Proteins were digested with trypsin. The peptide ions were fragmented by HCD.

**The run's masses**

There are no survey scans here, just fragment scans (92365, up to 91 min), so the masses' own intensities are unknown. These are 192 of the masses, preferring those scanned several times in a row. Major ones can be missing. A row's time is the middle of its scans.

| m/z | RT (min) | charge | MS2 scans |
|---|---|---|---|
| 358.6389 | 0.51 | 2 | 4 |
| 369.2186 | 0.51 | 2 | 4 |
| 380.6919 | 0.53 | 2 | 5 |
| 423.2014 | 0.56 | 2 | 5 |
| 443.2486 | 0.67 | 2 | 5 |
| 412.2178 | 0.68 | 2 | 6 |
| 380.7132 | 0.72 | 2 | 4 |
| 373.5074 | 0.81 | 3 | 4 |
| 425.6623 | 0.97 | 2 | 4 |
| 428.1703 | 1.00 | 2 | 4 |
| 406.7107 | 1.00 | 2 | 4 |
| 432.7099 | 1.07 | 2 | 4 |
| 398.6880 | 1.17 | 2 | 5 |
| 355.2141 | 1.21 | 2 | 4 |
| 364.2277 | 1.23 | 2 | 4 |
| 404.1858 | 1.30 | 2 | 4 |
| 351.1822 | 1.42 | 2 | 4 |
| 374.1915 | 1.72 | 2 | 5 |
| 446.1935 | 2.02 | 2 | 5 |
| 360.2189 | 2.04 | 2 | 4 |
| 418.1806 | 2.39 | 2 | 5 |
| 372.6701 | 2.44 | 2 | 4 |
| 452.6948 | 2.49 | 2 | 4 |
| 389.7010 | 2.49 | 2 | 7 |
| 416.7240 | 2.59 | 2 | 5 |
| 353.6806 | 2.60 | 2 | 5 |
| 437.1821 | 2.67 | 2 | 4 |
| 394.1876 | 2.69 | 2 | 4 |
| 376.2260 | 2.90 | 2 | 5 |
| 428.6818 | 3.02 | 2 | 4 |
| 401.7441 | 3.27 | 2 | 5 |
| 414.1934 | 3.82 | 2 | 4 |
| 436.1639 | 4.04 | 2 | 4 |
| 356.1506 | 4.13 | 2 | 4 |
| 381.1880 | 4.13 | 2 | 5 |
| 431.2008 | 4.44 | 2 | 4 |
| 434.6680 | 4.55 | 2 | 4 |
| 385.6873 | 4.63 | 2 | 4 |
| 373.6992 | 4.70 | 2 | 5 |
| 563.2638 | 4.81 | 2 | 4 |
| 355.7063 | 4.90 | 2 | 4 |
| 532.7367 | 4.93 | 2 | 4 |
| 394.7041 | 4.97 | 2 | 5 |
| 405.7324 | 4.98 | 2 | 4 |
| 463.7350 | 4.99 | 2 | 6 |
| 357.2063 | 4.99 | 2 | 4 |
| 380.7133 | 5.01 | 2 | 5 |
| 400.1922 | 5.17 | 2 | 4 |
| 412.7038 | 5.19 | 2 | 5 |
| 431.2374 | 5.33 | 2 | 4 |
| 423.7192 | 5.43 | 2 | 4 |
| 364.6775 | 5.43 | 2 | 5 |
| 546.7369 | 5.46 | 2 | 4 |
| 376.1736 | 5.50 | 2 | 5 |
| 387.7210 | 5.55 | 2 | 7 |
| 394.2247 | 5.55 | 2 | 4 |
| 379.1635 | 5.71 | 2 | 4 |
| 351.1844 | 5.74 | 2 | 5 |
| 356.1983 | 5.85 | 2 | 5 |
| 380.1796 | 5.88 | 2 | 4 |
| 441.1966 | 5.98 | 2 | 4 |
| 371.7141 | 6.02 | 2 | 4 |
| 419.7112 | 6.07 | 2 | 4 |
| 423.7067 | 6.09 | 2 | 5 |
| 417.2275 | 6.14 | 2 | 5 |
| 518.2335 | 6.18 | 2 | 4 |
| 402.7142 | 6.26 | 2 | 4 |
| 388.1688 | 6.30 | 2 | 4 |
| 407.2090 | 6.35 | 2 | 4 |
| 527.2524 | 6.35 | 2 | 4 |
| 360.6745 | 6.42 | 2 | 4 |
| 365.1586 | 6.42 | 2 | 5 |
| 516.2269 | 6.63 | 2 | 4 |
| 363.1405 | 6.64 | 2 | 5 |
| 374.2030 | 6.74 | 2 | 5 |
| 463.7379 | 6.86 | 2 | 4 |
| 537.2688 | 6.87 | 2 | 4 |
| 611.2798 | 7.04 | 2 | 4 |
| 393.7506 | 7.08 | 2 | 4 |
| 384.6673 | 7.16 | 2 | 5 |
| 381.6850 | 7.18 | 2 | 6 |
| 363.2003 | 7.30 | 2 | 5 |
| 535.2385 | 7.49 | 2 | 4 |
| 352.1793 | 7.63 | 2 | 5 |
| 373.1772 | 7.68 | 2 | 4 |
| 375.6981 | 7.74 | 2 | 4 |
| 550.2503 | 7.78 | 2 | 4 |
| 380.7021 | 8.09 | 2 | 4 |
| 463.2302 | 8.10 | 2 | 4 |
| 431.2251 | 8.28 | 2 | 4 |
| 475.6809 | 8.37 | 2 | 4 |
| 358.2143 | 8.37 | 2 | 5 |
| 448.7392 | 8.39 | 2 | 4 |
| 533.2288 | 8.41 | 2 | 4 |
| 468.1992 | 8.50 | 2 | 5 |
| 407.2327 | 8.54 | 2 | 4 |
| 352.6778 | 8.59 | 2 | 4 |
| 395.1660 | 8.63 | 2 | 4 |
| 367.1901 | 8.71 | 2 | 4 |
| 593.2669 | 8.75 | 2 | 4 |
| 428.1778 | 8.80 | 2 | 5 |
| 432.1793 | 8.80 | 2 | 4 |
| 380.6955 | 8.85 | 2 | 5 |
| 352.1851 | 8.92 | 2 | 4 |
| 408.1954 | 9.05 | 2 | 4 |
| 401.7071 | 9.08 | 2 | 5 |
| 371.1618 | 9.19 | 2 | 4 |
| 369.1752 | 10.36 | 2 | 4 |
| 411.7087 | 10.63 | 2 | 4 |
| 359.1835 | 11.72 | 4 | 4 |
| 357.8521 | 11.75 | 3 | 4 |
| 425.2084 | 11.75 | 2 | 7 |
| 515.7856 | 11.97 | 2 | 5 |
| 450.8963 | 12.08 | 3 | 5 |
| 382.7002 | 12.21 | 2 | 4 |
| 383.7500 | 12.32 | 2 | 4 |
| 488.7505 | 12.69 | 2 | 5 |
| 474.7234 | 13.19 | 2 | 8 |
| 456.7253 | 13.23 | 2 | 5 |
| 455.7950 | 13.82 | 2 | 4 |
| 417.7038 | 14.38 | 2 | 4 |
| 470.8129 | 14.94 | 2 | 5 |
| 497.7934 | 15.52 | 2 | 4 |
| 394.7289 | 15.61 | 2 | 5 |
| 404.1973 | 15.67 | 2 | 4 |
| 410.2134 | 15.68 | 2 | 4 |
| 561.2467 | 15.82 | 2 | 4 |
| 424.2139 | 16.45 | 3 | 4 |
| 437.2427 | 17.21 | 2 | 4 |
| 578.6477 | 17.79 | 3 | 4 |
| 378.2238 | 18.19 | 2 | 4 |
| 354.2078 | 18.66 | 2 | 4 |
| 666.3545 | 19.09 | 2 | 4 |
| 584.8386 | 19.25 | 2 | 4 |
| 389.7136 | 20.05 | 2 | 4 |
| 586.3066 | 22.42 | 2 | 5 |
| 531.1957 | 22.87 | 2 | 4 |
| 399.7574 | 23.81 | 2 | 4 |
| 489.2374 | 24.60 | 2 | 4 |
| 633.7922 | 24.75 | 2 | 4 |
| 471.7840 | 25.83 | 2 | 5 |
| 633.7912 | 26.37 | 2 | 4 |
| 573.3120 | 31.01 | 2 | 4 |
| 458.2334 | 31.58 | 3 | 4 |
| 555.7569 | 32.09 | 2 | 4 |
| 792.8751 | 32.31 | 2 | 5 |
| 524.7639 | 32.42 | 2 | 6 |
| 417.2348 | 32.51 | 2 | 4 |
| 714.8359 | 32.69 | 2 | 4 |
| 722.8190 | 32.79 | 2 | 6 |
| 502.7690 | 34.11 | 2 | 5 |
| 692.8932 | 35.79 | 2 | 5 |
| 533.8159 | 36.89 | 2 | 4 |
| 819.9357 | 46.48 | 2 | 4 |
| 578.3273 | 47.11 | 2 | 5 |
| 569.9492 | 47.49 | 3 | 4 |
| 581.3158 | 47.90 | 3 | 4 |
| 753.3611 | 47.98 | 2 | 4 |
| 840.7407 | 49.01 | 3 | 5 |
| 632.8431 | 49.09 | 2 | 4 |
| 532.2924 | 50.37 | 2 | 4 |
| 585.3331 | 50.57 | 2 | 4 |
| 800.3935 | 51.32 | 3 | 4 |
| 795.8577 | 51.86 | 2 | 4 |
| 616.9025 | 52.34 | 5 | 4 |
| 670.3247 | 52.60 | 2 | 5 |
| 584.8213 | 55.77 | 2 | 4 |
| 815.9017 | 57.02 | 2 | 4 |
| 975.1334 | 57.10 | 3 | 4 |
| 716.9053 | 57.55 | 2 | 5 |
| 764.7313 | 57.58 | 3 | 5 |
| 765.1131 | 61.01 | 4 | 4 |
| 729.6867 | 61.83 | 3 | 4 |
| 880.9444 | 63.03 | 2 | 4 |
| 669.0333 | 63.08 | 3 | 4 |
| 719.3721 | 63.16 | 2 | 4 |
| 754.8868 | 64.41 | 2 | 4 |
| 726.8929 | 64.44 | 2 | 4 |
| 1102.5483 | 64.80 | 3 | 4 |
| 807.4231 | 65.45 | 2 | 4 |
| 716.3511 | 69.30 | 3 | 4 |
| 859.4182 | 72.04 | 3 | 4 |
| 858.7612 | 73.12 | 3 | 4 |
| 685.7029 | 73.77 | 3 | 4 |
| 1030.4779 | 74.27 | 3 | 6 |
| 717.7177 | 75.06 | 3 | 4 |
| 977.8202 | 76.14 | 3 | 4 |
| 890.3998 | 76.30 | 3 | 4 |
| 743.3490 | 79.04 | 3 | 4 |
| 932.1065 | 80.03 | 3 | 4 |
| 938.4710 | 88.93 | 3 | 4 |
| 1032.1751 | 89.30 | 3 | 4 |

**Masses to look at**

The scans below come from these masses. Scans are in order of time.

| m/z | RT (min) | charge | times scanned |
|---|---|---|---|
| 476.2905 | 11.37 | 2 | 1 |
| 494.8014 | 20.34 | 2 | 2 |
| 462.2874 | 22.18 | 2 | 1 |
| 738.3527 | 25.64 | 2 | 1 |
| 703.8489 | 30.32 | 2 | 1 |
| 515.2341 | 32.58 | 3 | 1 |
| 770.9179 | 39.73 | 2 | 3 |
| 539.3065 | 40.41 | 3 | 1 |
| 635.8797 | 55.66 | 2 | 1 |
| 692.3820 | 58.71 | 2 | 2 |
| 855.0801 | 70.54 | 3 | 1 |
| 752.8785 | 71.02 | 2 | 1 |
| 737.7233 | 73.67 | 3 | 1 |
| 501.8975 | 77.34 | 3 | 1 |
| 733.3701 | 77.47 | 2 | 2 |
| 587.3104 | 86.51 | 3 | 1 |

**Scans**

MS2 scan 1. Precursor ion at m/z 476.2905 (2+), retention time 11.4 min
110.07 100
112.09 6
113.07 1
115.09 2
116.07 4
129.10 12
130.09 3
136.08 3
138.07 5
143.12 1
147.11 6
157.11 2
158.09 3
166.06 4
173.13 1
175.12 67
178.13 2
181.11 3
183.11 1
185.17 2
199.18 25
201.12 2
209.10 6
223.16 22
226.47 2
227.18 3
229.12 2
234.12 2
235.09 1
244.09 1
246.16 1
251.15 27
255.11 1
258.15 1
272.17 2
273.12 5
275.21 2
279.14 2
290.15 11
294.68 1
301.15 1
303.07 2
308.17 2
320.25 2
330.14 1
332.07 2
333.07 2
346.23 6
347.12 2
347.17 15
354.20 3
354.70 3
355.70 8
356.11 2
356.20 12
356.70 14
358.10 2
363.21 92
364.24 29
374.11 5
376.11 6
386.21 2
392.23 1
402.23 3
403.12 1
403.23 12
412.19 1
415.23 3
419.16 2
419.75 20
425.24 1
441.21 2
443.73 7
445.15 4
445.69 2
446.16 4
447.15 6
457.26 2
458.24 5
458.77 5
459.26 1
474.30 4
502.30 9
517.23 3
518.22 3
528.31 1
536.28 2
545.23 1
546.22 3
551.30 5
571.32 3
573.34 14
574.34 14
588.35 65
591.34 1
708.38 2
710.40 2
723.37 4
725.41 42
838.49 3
Suggested sequence: LLHLKGDR (95%)
Identified fragments:
  110.07 imm H
  363.21 y6^2
  175.12 y1
  588.35 y5
  725.41 y6
  364.24 b3
  251.15 int LH
  199.18 a2
  223.16 int LH-CO
  419.75 y7^2
  347.17 y3
  290.15 y2
  112.09 imm R-NH3
  346.23 b3-H2O
  458.24 y4-NH3
  273.12 y2-NH3
  838.49 y7
  158.09 y1-NH3
  227.18 b2
  571.32 y5-NH3
  354.20 y6-H2O^2
  354.70 y6-NH3^2
  457.26 y4-H2O
  708.38 y6-NH3
  157.11 y1-H2O
  294.68 y5^2
  301.15 int KGD
  330.14 y3-NH3

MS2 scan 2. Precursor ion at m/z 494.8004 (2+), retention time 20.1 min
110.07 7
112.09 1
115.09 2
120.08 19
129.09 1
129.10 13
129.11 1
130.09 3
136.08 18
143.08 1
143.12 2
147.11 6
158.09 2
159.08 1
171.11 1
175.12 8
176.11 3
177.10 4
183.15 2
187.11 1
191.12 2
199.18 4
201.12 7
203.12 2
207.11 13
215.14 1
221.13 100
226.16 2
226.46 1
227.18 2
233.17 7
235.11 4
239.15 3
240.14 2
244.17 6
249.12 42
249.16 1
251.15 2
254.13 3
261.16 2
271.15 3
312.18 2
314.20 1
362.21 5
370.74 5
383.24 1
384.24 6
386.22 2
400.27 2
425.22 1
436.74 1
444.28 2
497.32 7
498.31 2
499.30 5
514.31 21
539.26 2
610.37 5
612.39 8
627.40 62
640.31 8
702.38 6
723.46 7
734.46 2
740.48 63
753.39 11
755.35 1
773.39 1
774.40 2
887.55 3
Suggested sequence: TFILNRPK (99%)
Identified fragments:
  221.13 a2
  740.48 y6
  627.40 y5
  249.12 b2
  514.31 y4
  120.08 imm F
  129.10 y1-H2O
  723.46 y6-NH3
  497.32 int ILNR
  233.17 int FI-CO
  384.24 int LNR
  244.17 y2
  147.11 y1
  362.21 b3
  610.37 y5-NH3
  370.74 y6^2
  199.18 int IL-CO
  887.55 y7
  130.09 y1-NH3
  271.15 int NR
  444.28 y7^2
  400.27 y3
  261.16 int FI
  227.18 int IL
  226.16 y2-H2O
  314.20 y5^2
  112.09 imm R-NH3
  129.11 imm R
  383.24 y3-NH3

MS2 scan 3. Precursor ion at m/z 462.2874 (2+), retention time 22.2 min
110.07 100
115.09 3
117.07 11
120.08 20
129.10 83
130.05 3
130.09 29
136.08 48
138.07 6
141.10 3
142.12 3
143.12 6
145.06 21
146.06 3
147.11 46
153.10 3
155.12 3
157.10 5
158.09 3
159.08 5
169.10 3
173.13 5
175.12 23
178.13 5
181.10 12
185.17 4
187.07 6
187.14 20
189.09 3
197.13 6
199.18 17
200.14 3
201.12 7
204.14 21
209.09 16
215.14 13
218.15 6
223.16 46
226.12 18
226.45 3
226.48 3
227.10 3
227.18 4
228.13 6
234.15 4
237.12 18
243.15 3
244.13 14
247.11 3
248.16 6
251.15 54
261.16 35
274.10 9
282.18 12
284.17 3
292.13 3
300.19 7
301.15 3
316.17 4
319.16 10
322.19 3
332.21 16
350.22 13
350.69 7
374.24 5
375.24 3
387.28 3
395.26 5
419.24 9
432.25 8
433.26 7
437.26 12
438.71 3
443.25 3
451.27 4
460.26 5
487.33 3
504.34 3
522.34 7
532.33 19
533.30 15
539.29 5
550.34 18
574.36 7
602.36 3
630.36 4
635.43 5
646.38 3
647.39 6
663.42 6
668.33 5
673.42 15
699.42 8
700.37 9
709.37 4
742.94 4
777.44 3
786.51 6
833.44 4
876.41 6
Suggested sequence: HLVSLINK (99%)
Identified fragments:
  110.07 imm H
  129.10 y1-H2O
  251.15 b2
  223.16 a2
  147.11 y1
  261.16 y2
  130.09 y1-NH3
  532.33 b5-H2O
  550.34 b5
  199.18 int LI-CO
  332.21 b6^2
  673.42 y6
  244.13 y2-NH3
  350.22 b3
  282.18 int LVS-H2O
  437.26 b4
  419.24 b4-H2O
  574.36 y5
  201.12 int SL
  300.19 int LVS
  522.34 a5
  663.42 b6
  228.13 int IN
  786.51 y7
  635.43 a6
  173.13 int SL-CO
  374.24 y3
  227.18 int LI
  200.14 int IN-CO
  487.33 y4
  243.15 y2-H2O

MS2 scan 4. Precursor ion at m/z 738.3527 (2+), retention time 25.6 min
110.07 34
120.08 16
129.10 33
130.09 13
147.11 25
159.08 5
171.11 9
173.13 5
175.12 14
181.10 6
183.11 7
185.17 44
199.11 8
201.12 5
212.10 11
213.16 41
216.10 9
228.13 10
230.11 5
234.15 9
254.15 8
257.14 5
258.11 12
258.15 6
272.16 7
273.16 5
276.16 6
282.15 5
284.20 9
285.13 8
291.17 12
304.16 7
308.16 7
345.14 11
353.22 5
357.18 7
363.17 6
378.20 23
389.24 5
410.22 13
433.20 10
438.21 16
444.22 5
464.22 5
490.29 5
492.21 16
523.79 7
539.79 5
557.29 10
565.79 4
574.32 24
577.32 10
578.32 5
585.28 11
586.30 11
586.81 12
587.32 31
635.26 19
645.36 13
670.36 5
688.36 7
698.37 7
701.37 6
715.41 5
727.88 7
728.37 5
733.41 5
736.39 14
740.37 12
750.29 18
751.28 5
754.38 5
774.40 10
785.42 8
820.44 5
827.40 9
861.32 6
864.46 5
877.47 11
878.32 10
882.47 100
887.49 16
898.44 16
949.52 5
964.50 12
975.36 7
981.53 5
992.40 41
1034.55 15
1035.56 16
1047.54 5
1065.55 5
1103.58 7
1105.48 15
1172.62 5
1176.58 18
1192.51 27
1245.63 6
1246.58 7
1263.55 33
Suggested sequence: VLASLNQDSDEER (99%)
Identified fragments:
  185.17 a2
  992.40 y8
  213.16 b2
  1263.55 y11
  1192.51 y10
  635.26 y5
  750.29 y6
  1105.48 y9
  175.12 y1
  433.20 y3
  284.20 b3
  254.15 int LAS-H2O
  975.36 y8-NH3
  304.16 y2
  272.16 int LAS
  861.32 y7-NH3
  353.22 b4-H2O
Likely co-fragmented peptide: FSQEVPPTPGQSAK/2 at m/z 736.87, with y1 147.11, b3 363.17, b4 492.21, y6 587.32, y8 785.42, y9 882.47

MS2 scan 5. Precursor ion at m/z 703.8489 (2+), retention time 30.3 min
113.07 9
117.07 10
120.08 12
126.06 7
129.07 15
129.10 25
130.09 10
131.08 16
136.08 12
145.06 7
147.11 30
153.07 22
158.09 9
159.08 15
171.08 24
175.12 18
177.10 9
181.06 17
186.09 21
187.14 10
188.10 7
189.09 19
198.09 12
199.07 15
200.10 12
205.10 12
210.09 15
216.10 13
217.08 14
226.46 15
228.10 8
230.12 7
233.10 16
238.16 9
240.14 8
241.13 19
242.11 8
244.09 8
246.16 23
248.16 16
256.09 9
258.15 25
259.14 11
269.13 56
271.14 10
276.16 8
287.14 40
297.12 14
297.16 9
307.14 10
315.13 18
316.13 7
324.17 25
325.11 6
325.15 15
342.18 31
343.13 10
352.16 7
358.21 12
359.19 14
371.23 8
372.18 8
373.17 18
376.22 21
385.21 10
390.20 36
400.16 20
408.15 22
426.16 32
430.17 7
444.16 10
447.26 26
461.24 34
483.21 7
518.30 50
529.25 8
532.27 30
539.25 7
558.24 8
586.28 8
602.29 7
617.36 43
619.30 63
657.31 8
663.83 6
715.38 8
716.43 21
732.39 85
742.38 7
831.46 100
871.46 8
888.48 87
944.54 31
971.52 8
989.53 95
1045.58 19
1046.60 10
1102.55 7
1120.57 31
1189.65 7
Suggested sequence: AGGTMTGVLSAANEK (99%)
Identified fragments:
  831.46 y8
  989.53 y10
  888.48 y9
  732.39 y7
  619.30 y6
  269.13 b4-H2O
  287.14 b4
  390.20 y3
  461.24 y4
  1120.57 y11
  532.27 y5
  147.11 y1
  129.10 y1-H2O
  258.15 y2-H2O
  186.09 b3
  400.16 b5-H2O
  315.13 int ANE
  373.17 y3-NH3
  131.08 int GT-CO
  233.10 int TM
  159.08 int GT
  129.07 b2
  297.12 int ANE-H2O
  216.10 int GGT
  198.09 int GGT-H2O
  205.10 int TM-CO
  259.14 a4
  130.09 y1-NH3
  158.09 a3
  657.31 b8-H2O
  276.16 y2
  372.18 y3-H2O
  558.24 b7-H2O
  971.52 y10-H2O
  244.09 int NE
  371.23 int TGVL
  871.46 y9-NH3
  230.12 int SAA
  1102.55 y11-H2O

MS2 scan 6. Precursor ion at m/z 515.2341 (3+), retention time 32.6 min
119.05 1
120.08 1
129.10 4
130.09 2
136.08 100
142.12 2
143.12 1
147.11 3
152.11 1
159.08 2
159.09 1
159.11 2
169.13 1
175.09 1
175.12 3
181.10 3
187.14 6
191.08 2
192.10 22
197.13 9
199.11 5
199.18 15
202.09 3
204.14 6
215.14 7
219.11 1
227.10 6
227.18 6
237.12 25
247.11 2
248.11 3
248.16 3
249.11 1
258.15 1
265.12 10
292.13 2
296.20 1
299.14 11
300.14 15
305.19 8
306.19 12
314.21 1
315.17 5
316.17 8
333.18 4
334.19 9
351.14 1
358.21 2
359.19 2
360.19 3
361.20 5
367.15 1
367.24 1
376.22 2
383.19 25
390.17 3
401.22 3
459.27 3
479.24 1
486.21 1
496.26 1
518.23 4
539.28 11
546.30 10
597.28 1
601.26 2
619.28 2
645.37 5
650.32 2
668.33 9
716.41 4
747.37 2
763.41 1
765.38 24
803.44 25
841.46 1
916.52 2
Suggested sequence: no confident match

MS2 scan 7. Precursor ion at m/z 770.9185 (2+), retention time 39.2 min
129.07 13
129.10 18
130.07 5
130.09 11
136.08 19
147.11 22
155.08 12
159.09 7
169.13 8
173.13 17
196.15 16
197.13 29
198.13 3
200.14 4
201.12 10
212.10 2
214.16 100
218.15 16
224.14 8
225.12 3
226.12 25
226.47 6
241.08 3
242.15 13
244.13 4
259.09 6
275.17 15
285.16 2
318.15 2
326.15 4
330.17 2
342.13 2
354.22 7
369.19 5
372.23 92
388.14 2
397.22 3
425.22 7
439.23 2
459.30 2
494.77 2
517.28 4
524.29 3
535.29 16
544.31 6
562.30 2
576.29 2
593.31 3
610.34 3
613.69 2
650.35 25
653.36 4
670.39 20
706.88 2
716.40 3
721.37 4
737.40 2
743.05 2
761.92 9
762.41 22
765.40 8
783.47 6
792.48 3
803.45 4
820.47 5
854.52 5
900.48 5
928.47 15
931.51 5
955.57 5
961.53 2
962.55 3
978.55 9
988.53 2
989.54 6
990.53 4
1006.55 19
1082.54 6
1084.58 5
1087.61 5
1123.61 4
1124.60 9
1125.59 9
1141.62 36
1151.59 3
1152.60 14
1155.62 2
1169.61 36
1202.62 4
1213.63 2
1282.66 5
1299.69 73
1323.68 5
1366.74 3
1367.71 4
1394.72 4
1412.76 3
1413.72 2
Suggested sequence: QIPDRPLWYPGAK (99%)
Identified fragments:
  214.16 a2
  372.23 y4
  1299.69 y11
  1141.62 a9
  1169.61 b9
  650.35 y11^2
  226.12 int PGA
  762.41 precursor-NH3^2
  147.11 y1
  136.08 imm Y
  1006.55 b8
  129.10 y1-H2O
  218.15 y2
  535.29 y5
  275.17 y3
  1152.60 b9-NH3
  242.15 b2
  129.07 int GA
  155.08 int PG
  130.09 y1-NH3
  201.12 y2-NH3
  761.92 precursor-H2O^2
  978.55 a8
  224.14 b2-H2O
  765.40 int PDRPLW
  159.09 imm W
  354.22 y4-H2O
  989.54 b8-NH3
  544.31 y9^2
  820.47 b7
  1282.66 y11-NH3
  1087.61 y9
  369.19 int PDR
  1323.68 b11
  931.51 y8
  1394.72 b12
  200.14 y2-H2O
  1202.62 y10
  803.45 b7-NH3
  721.37 y6
  1412.76 y12
  593.31 b5-NH3
  610.34 b5
  1366.74 a12
  225.12 b2-NH3
  1151.59 b9-H2O
  318.15 int YPG
  706.88 y12^2
  988.53 b8-H2O
  494.77 b8-H2O^2

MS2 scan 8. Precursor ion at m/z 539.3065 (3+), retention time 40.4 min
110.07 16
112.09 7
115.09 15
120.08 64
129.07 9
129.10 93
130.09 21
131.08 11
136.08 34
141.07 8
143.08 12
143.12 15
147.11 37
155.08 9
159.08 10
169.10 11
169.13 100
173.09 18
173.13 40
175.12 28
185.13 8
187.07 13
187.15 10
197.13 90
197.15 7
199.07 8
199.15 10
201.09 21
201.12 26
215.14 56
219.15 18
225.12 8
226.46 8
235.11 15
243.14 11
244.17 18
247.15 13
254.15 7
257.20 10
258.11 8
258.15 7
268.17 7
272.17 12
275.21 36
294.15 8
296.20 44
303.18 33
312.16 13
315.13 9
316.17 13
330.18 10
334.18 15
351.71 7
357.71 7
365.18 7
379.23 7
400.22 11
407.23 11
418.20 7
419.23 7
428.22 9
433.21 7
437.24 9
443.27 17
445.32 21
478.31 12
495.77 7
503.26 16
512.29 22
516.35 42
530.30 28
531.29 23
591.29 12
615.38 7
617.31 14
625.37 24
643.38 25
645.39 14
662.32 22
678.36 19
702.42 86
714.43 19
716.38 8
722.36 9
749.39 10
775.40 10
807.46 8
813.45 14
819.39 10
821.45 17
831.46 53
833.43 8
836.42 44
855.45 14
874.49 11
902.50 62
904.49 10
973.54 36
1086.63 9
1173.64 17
Suggested sequence: PVVFSLAAEGEAGIKK (99%)
Identified fragments:
  169.13 a2
  129.10 y1-H2O
  197.13 b2
  702.42 y7
  120.08 imm F
  902.50 y9
  831.46 y8
  296.20 b3
  516.35 y5
  173.13 int SL-CO
  147.11 y1
  973.54 y10
  275.21 y2
  530.30 b5
  201.12 int SL
  643.38 b6
  625.37 b6-H2O
  512.29 b5-H2O
  445.32 y4
  201.09 int AE
  130.09 y1-NH3
  714.43 b7
  219.15 int VF-CO
  173.09 int AE-CO
  443.27 b4
  1173.64 y12
  115.09 int AA-CO
  235.11 int FS
  334.18 int VFS
  645.39 y6
  813.45 y8-H2O
  316.17 int VFS-H2O
  187.07 int EG
  247.15 int VF
  143.08 int AA
  407.23 y8-H2O^2
  159.08 int EG-CO
  257.20 y2-H2O
  199.15 int VV
  1086.63 y11
  315.13 int GEAG
  129.07 int AG
  185.13 int LA
  258.11 int AEG
  351.71 y7^2

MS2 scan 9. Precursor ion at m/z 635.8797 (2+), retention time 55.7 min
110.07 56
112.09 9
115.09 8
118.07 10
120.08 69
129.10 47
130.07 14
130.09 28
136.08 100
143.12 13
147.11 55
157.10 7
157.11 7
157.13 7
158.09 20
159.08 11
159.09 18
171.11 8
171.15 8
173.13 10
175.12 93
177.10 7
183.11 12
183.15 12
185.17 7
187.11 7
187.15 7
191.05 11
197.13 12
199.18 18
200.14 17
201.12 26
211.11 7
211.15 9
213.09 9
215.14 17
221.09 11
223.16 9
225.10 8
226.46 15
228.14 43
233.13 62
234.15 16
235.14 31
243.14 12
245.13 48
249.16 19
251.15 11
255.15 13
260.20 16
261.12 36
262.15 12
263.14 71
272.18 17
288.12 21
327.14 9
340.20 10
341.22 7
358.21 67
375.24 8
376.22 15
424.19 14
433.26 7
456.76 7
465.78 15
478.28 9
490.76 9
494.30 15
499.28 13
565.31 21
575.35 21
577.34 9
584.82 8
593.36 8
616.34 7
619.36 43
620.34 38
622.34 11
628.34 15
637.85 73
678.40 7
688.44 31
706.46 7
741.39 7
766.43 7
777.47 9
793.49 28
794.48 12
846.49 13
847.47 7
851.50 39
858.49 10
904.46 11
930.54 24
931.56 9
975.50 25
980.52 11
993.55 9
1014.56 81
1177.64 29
Suggested sequence: LNLHSIVSFLK (99%)
Identified fragments:
  120.08 imm F
  110.07 imm H
  147.11 y1
  129.10 y1-H2O
  228.14 b2
  688.44 y6-H2O
  793.49 y7
  130.09 y1-NH3
  930.54 y8
  565.31 b5
  575.35 y5-H2O
  200.14 a2
  260.20 y2
  465.78 y8^2
  494.30 y4
  846.49 b8-H2O
  478.28 b4
  993.55 b9-H2O
  777.47 b7
  593.36 y5
  456.76 y8-H2O^2
  211.11 b2-NH3
  706.46 y6
  847.47 b8-NH3
  341.22 b3
  678.40 b6

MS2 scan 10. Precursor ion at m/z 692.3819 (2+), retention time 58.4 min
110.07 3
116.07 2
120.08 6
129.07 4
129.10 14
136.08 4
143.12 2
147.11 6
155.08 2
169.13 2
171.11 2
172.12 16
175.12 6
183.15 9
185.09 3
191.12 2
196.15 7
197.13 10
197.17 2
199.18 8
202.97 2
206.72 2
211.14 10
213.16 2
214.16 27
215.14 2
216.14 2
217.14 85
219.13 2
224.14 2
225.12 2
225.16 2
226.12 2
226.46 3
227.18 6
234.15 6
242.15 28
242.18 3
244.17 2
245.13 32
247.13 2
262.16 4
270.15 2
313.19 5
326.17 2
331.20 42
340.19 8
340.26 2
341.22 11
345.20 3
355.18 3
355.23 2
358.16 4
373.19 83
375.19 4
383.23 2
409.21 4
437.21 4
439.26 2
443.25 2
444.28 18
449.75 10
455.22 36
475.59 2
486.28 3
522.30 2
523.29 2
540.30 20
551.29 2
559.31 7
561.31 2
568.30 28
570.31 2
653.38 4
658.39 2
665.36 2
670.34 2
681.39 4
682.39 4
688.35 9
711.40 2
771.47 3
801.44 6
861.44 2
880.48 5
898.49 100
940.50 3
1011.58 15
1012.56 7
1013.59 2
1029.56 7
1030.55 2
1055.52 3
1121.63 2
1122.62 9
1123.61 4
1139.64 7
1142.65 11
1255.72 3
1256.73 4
Suggested sequence: MIQIPLEDLPSK (99%)
Identified fragments:
  898.49 y8
  217.14 a2
  373.19 b3
  331.20 y3
  455.22 int PLED
  245.13 b2
  568.30 int PLEDL
  242.15 int IQ
  214.16 int IQ-CO
  444.28 y4
  1011.58 y9
  129.10 y1-H2O
  211.14 int IP
  449.75 y8^2
  1122.62 y10-NH3
  183.15 int IP-CO
  688.35 y6
  340.19 int PLE
  1139.64 y10
  559.31 y5
  147.11 y1
  801.44 y7
  234.15 y2
  313.19 y3-H2O
  880.48 y8-H2O
  358.16 int LED
  486.28 b4
  185.09 int PS
  355.18 b3-H2O
  345.20 a3
  670.34 y6-H2O
  561.31 y10-H2O^2
  1121.63 y10-H2O
  216.14 y2-H2O
  326.17 int DLP

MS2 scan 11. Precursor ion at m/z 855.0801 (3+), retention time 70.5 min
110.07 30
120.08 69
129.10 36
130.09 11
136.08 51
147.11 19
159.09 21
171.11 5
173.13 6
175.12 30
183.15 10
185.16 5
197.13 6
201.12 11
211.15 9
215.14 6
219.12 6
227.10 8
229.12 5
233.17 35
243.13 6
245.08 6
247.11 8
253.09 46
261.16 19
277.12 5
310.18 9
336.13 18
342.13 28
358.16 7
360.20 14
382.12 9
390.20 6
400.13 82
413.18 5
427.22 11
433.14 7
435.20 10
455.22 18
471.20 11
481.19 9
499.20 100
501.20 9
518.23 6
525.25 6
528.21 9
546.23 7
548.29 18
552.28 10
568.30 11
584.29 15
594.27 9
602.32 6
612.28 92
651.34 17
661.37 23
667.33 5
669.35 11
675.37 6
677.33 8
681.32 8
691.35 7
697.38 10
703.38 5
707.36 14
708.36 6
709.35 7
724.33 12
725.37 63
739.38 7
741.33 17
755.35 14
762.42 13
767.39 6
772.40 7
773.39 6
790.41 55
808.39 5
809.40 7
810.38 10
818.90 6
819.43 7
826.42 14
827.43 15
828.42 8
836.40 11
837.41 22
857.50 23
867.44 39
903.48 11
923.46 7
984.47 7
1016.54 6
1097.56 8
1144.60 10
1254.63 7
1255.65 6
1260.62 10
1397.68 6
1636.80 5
Suggested sequence: LFEYGGYPPAAHYLFLGDYVDR (99%)
Identified fragments:
  120.08 imm F
  136.08 imm Y
  867.44 y15^2
  233.17 a2
  175.12 y1
  110.07 imm H
  837.41 y7
  261.16 b2
  724.33 y6
  552.28 y4
  810.38 y14-NH3^2
  1260.62 y10
  1097.56 y9
  984.47 y8
  1397.68 y11
  390.20 b3
  818.90 y14^2
  1636.80 y14

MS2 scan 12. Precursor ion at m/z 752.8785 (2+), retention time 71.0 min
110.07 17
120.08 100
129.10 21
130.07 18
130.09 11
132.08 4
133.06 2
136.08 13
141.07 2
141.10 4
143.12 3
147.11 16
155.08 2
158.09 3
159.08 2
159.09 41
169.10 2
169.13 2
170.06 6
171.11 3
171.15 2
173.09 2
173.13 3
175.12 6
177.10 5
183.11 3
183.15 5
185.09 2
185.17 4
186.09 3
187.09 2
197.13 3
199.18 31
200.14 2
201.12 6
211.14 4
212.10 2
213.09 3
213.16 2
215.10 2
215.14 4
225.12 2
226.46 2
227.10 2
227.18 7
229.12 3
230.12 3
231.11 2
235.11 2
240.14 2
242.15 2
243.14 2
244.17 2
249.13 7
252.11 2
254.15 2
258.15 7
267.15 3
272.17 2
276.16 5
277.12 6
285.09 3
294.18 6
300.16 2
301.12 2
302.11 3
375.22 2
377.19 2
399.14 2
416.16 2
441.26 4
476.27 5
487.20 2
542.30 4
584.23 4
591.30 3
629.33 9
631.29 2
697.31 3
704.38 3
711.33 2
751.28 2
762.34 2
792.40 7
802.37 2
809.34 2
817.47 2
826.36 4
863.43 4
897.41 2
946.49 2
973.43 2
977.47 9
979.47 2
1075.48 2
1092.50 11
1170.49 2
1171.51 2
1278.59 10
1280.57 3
Suggested sequence: LIWDNAYSTFFK (99%)
Identified fragments:
  120.08 imm F
  159.09 imm W
  199.18 a2
  129.10 y1-H2O
  147.11 y1
  136.08 imm Y
  130.09 y1-NH3
  1092.50 y9
  1278.59 y10
  629.33 y5
  977.47 y8
  792.40 y6
  227.18 b2
  249.13 int TF
  294.18 y2
  542.30 y4
  863.43 y7
  441.26 y3
  158.09 int NA-CO
  186.09 int NA
  301.12 int DNA
  416.16 int WDN
  235.11 int AY
  631.29 y10-NH3^2
  487.20 int WDNA
  231.11 int TF-H2O
  1075.48 y9-NH3

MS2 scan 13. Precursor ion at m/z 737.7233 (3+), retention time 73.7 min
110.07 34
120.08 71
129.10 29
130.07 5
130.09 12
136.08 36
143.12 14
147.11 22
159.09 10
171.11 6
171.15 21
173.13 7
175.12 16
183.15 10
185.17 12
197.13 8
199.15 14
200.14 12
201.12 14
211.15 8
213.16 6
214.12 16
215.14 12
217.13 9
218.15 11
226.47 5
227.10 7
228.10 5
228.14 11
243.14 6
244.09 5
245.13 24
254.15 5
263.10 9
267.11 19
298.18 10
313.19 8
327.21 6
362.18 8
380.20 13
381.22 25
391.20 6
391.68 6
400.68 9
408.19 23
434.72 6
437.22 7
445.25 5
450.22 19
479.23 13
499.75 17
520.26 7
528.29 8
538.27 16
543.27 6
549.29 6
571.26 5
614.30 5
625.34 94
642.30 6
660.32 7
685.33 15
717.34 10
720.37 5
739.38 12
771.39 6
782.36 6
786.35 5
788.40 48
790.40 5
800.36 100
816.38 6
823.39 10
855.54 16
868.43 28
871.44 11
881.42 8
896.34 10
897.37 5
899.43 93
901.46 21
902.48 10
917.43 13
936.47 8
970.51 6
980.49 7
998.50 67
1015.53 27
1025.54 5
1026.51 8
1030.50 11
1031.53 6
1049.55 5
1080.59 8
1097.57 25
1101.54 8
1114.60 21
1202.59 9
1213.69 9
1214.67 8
Suggested sequence: HEIGTFDVVVVNLYPFYAK (99%)
Identified fragments:
  800.36 b7
  625.34 y5
  899.43 b8
  120.08 imm F
  998.50 b9
  788.40 y6
  136.08 imm Y
  110.07 imm H
  129.10 y1-H2O
  1015.53 y8
  381.22 y3
  1097.57 b10
  245.13 int PF
  408.19 int YPF
  147.11 y1
  1114.60 y9
  171.15 int VV-CO
  450.22 b8^2
  267.11 b2
  499.75 b9^2
  214.12 int VN
  538.27 b5
  685.33 b6
  199.15 int VV
  201.12 y2-NH3
  143.12 int IG-CO
  479.23 int PFYA
  380.20 b3
  215.14 int EI-CO
  200.14 y2-H2O
  130.09 y1-NH3
  871.44 a8
  218.15 y2
  228.14 int NL
  400.68 b7^2
  217.13 int PF-CO
  263.10 int FD
  362.18 b3-H2O
  881.42 b8-H2O
  313.19 int VVN
  528.29 y4
  437.22 b4
  520.26 b5-H2O
  980.49 b9-H2O
  327.21 int VNL
  391.68 b7-H2O^2
  391.20 int NLY
  970.51 a9
  243.14 int EI
  782.36 b7-H2O
  549.29 b10^2
  171.11 int IG
  571.26 int YPFY

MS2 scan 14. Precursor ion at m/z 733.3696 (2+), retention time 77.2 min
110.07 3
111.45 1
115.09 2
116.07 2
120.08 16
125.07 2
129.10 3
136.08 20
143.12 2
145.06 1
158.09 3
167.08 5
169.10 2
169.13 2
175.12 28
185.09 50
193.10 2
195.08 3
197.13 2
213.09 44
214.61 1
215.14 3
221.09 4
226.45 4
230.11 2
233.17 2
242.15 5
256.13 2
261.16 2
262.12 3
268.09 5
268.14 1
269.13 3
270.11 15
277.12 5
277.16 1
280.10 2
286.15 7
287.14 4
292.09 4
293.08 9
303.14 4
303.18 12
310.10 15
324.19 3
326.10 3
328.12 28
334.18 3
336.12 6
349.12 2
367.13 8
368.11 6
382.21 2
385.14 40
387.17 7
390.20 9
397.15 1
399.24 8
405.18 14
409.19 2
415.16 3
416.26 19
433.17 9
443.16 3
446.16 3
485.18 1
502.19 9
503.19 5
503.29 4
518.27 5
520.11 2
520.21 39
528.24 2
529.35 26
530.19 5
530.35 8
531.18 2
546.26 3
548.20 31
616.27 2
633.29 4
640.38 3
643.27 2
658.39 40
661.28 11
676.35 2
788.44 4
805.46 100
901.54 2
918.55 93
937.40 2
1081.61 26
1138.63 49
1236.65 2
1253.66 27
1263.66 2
Suggested sequence: DPDGYLFEILQR (70%) or DPDGYLFEIIQR (30%)
Leucine and isoleucine cannot be told apart here.
Identified fragments under the best match:
  805.46 y6
  918.55 y7
  185.09 a2
  1138.63 y9
  213.09 b2
  385.14 b4
  658.39 y5
  520.21 a5
  548.20 b5
  175.12 y1
  328.12 b3
  1253.66 y10
  529.35 y4
  1081.61 y8
  136.08 imm Y
  416.26 y3
  120.08 imm F
  310.10 b3-H2O
  270.11 int PDG
  303.18 y2
  661.28 b6
  390.20 int LFE
  433.17 int PDGY
  399.24 y3-NH3
  367.13 b4-H2O
  286.15 y2-NH3
  336.12 int DGY
  530.19 b5-H2O
  242.15 int LQ
  277.12 int FE
  788.44 y6-NH3
  633.29 a6
  221.09 int GY
  503.29 int LFEI
  546.26 int PDGYL
  334.18 int GYL
  195.08 b2-H2O
  640.38 y5-H2O
  158.09 y1-NH3
  261.16 int LF
  643.27 b6-H2O
  937.40 b8
  233.17 int LF-CO
  193.10 int GY-CO
  277.16 int YL

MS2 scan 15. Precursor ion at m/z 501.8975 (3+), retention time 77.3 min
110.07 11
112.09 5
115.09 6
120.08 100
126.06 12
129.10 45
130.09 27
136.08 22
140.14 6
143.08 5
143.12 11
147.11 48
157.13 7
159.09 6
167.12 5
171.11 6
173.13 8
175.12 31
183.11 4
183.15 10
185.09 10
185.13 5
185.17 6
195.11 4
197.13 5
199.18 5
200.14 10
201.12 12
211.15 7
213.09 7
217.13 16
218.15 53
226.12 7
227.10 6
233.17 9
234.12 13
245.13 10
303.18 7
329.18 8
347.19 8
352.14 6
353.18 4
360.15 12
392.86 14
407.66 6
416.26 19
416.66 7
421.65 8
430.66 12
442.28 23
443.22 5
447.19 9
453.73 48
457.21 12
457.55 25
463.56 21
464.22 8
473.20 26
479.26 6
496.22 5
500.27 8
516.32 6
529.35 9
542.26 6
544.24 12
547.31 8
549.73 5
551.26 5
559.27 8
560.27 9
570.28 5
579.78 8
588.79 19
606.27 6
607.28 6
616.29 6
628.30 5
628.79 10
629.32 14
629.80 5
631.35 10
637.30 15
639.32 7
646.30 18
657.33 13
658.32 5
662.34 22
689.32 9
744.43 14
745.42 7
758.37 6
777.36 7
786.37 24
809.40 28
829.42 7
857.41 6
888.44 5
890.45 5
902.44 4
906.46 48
Suggested sequence: DPDGYLFEILQR with a calcium ion in place of two protons (+37.947 Da) (unlocalised) (65%)
Identified fragments:
  120.08 imm F
  175.12 y1
  136.08 imm Y
  463.56 y11^3
  416.26 y3
  588.79 y9^2
  646.30 y10^2
  637.30 y10-H2O^2
  392.86 y9^3
  185.09 a2
  529.35 y4
  560.27 y8^2
  579.78 y9-H2O^2
  303.18 y2
  213.09 b2
  112.09 imm R-NH3
  496.22 precursor-NH3^3

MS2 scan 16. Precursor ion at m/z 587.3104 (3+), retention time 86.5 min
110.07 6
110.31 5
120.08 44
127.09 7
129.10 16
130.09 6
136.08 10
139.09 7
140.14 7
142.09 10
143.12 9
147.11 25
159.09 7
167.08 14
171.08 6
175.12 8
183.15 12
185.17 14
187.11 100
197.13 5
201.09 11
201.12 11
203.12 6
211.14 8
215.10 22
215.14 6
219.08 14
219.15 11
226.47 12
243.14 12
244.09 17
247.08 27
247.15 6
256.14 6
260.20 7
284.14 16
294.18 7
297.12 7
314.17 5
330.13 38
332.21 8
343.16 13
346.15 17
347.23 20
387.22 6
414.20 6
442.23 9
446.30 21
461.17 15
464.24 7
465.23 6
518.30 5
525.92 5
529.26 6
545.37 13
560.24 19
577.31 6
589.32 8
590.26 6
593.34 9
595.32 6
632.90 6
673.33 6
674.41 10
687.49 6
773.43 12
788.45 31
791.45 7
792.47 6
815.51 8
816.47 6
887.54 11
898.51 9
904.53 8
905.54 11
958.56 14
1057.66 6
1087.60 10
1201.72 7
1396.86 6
Suggested sequence: DVDMVIEAVNEVVSLK (99%)
Identified fragments:
  187.11 a2
  330.13 b3
  788.45 y7
  147.11 y1
  215.10 b2
  446.30 y4
  347.23 y3
  560.24 b5
  346.15 int VDM
  129.10 y1-H2O
  461.17 b4
  958.56 y9
  343.16 int VNE
  545.37 y5
  887.54 y8
  1087.60 y10
  674.41 y6
  442.23 int VNEV
  260.20 y2
  414.20 int EAVN
  215.14 y4-NH3^2
  130.09 y1-NH3
  673.33 b6
  314.17 int IEA

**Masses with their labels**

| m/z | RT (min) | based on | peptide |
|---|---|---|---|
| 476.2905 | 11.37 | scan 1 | LLHLKGDR |
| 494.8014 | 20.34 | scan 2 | TFILNRPK |
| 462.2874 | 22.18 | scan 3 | HLVSLINK |
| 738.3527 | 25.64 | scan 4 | VLASLNQDSDEER |
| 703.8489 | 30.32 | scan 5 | AGGTMTGVLSAANEK |
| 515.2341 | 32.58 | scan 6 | not assigned |
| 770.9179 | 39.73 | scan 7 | QIPDRPLWYPGAK |
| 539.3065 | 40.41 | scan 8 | PVVFSLAAEGEAGIKK |
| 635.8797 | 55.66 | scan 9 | LNLHSIVSFLK |
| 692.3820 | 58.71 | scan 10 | MIQIPLEDLPSK |
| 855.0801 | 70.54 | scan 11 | LFEYGGYPPAAHYLFLGDYVDR |
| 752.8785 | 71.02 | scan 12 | LIWDNAYSTFFK |
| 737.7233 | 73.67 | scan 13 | HEIGTFDVVVVNLYPFYAK |
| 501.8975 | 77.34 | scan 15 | DPDGYLFEILQR with a calcium ion in place of two protons (+37.947 Da); the site is not settled (uncertain) |
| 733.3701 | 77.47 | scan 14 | DPDGYLFEILQR (I or L uncertain) |
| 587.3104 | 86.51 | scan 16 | DVDMVIEAVNEVVSLK |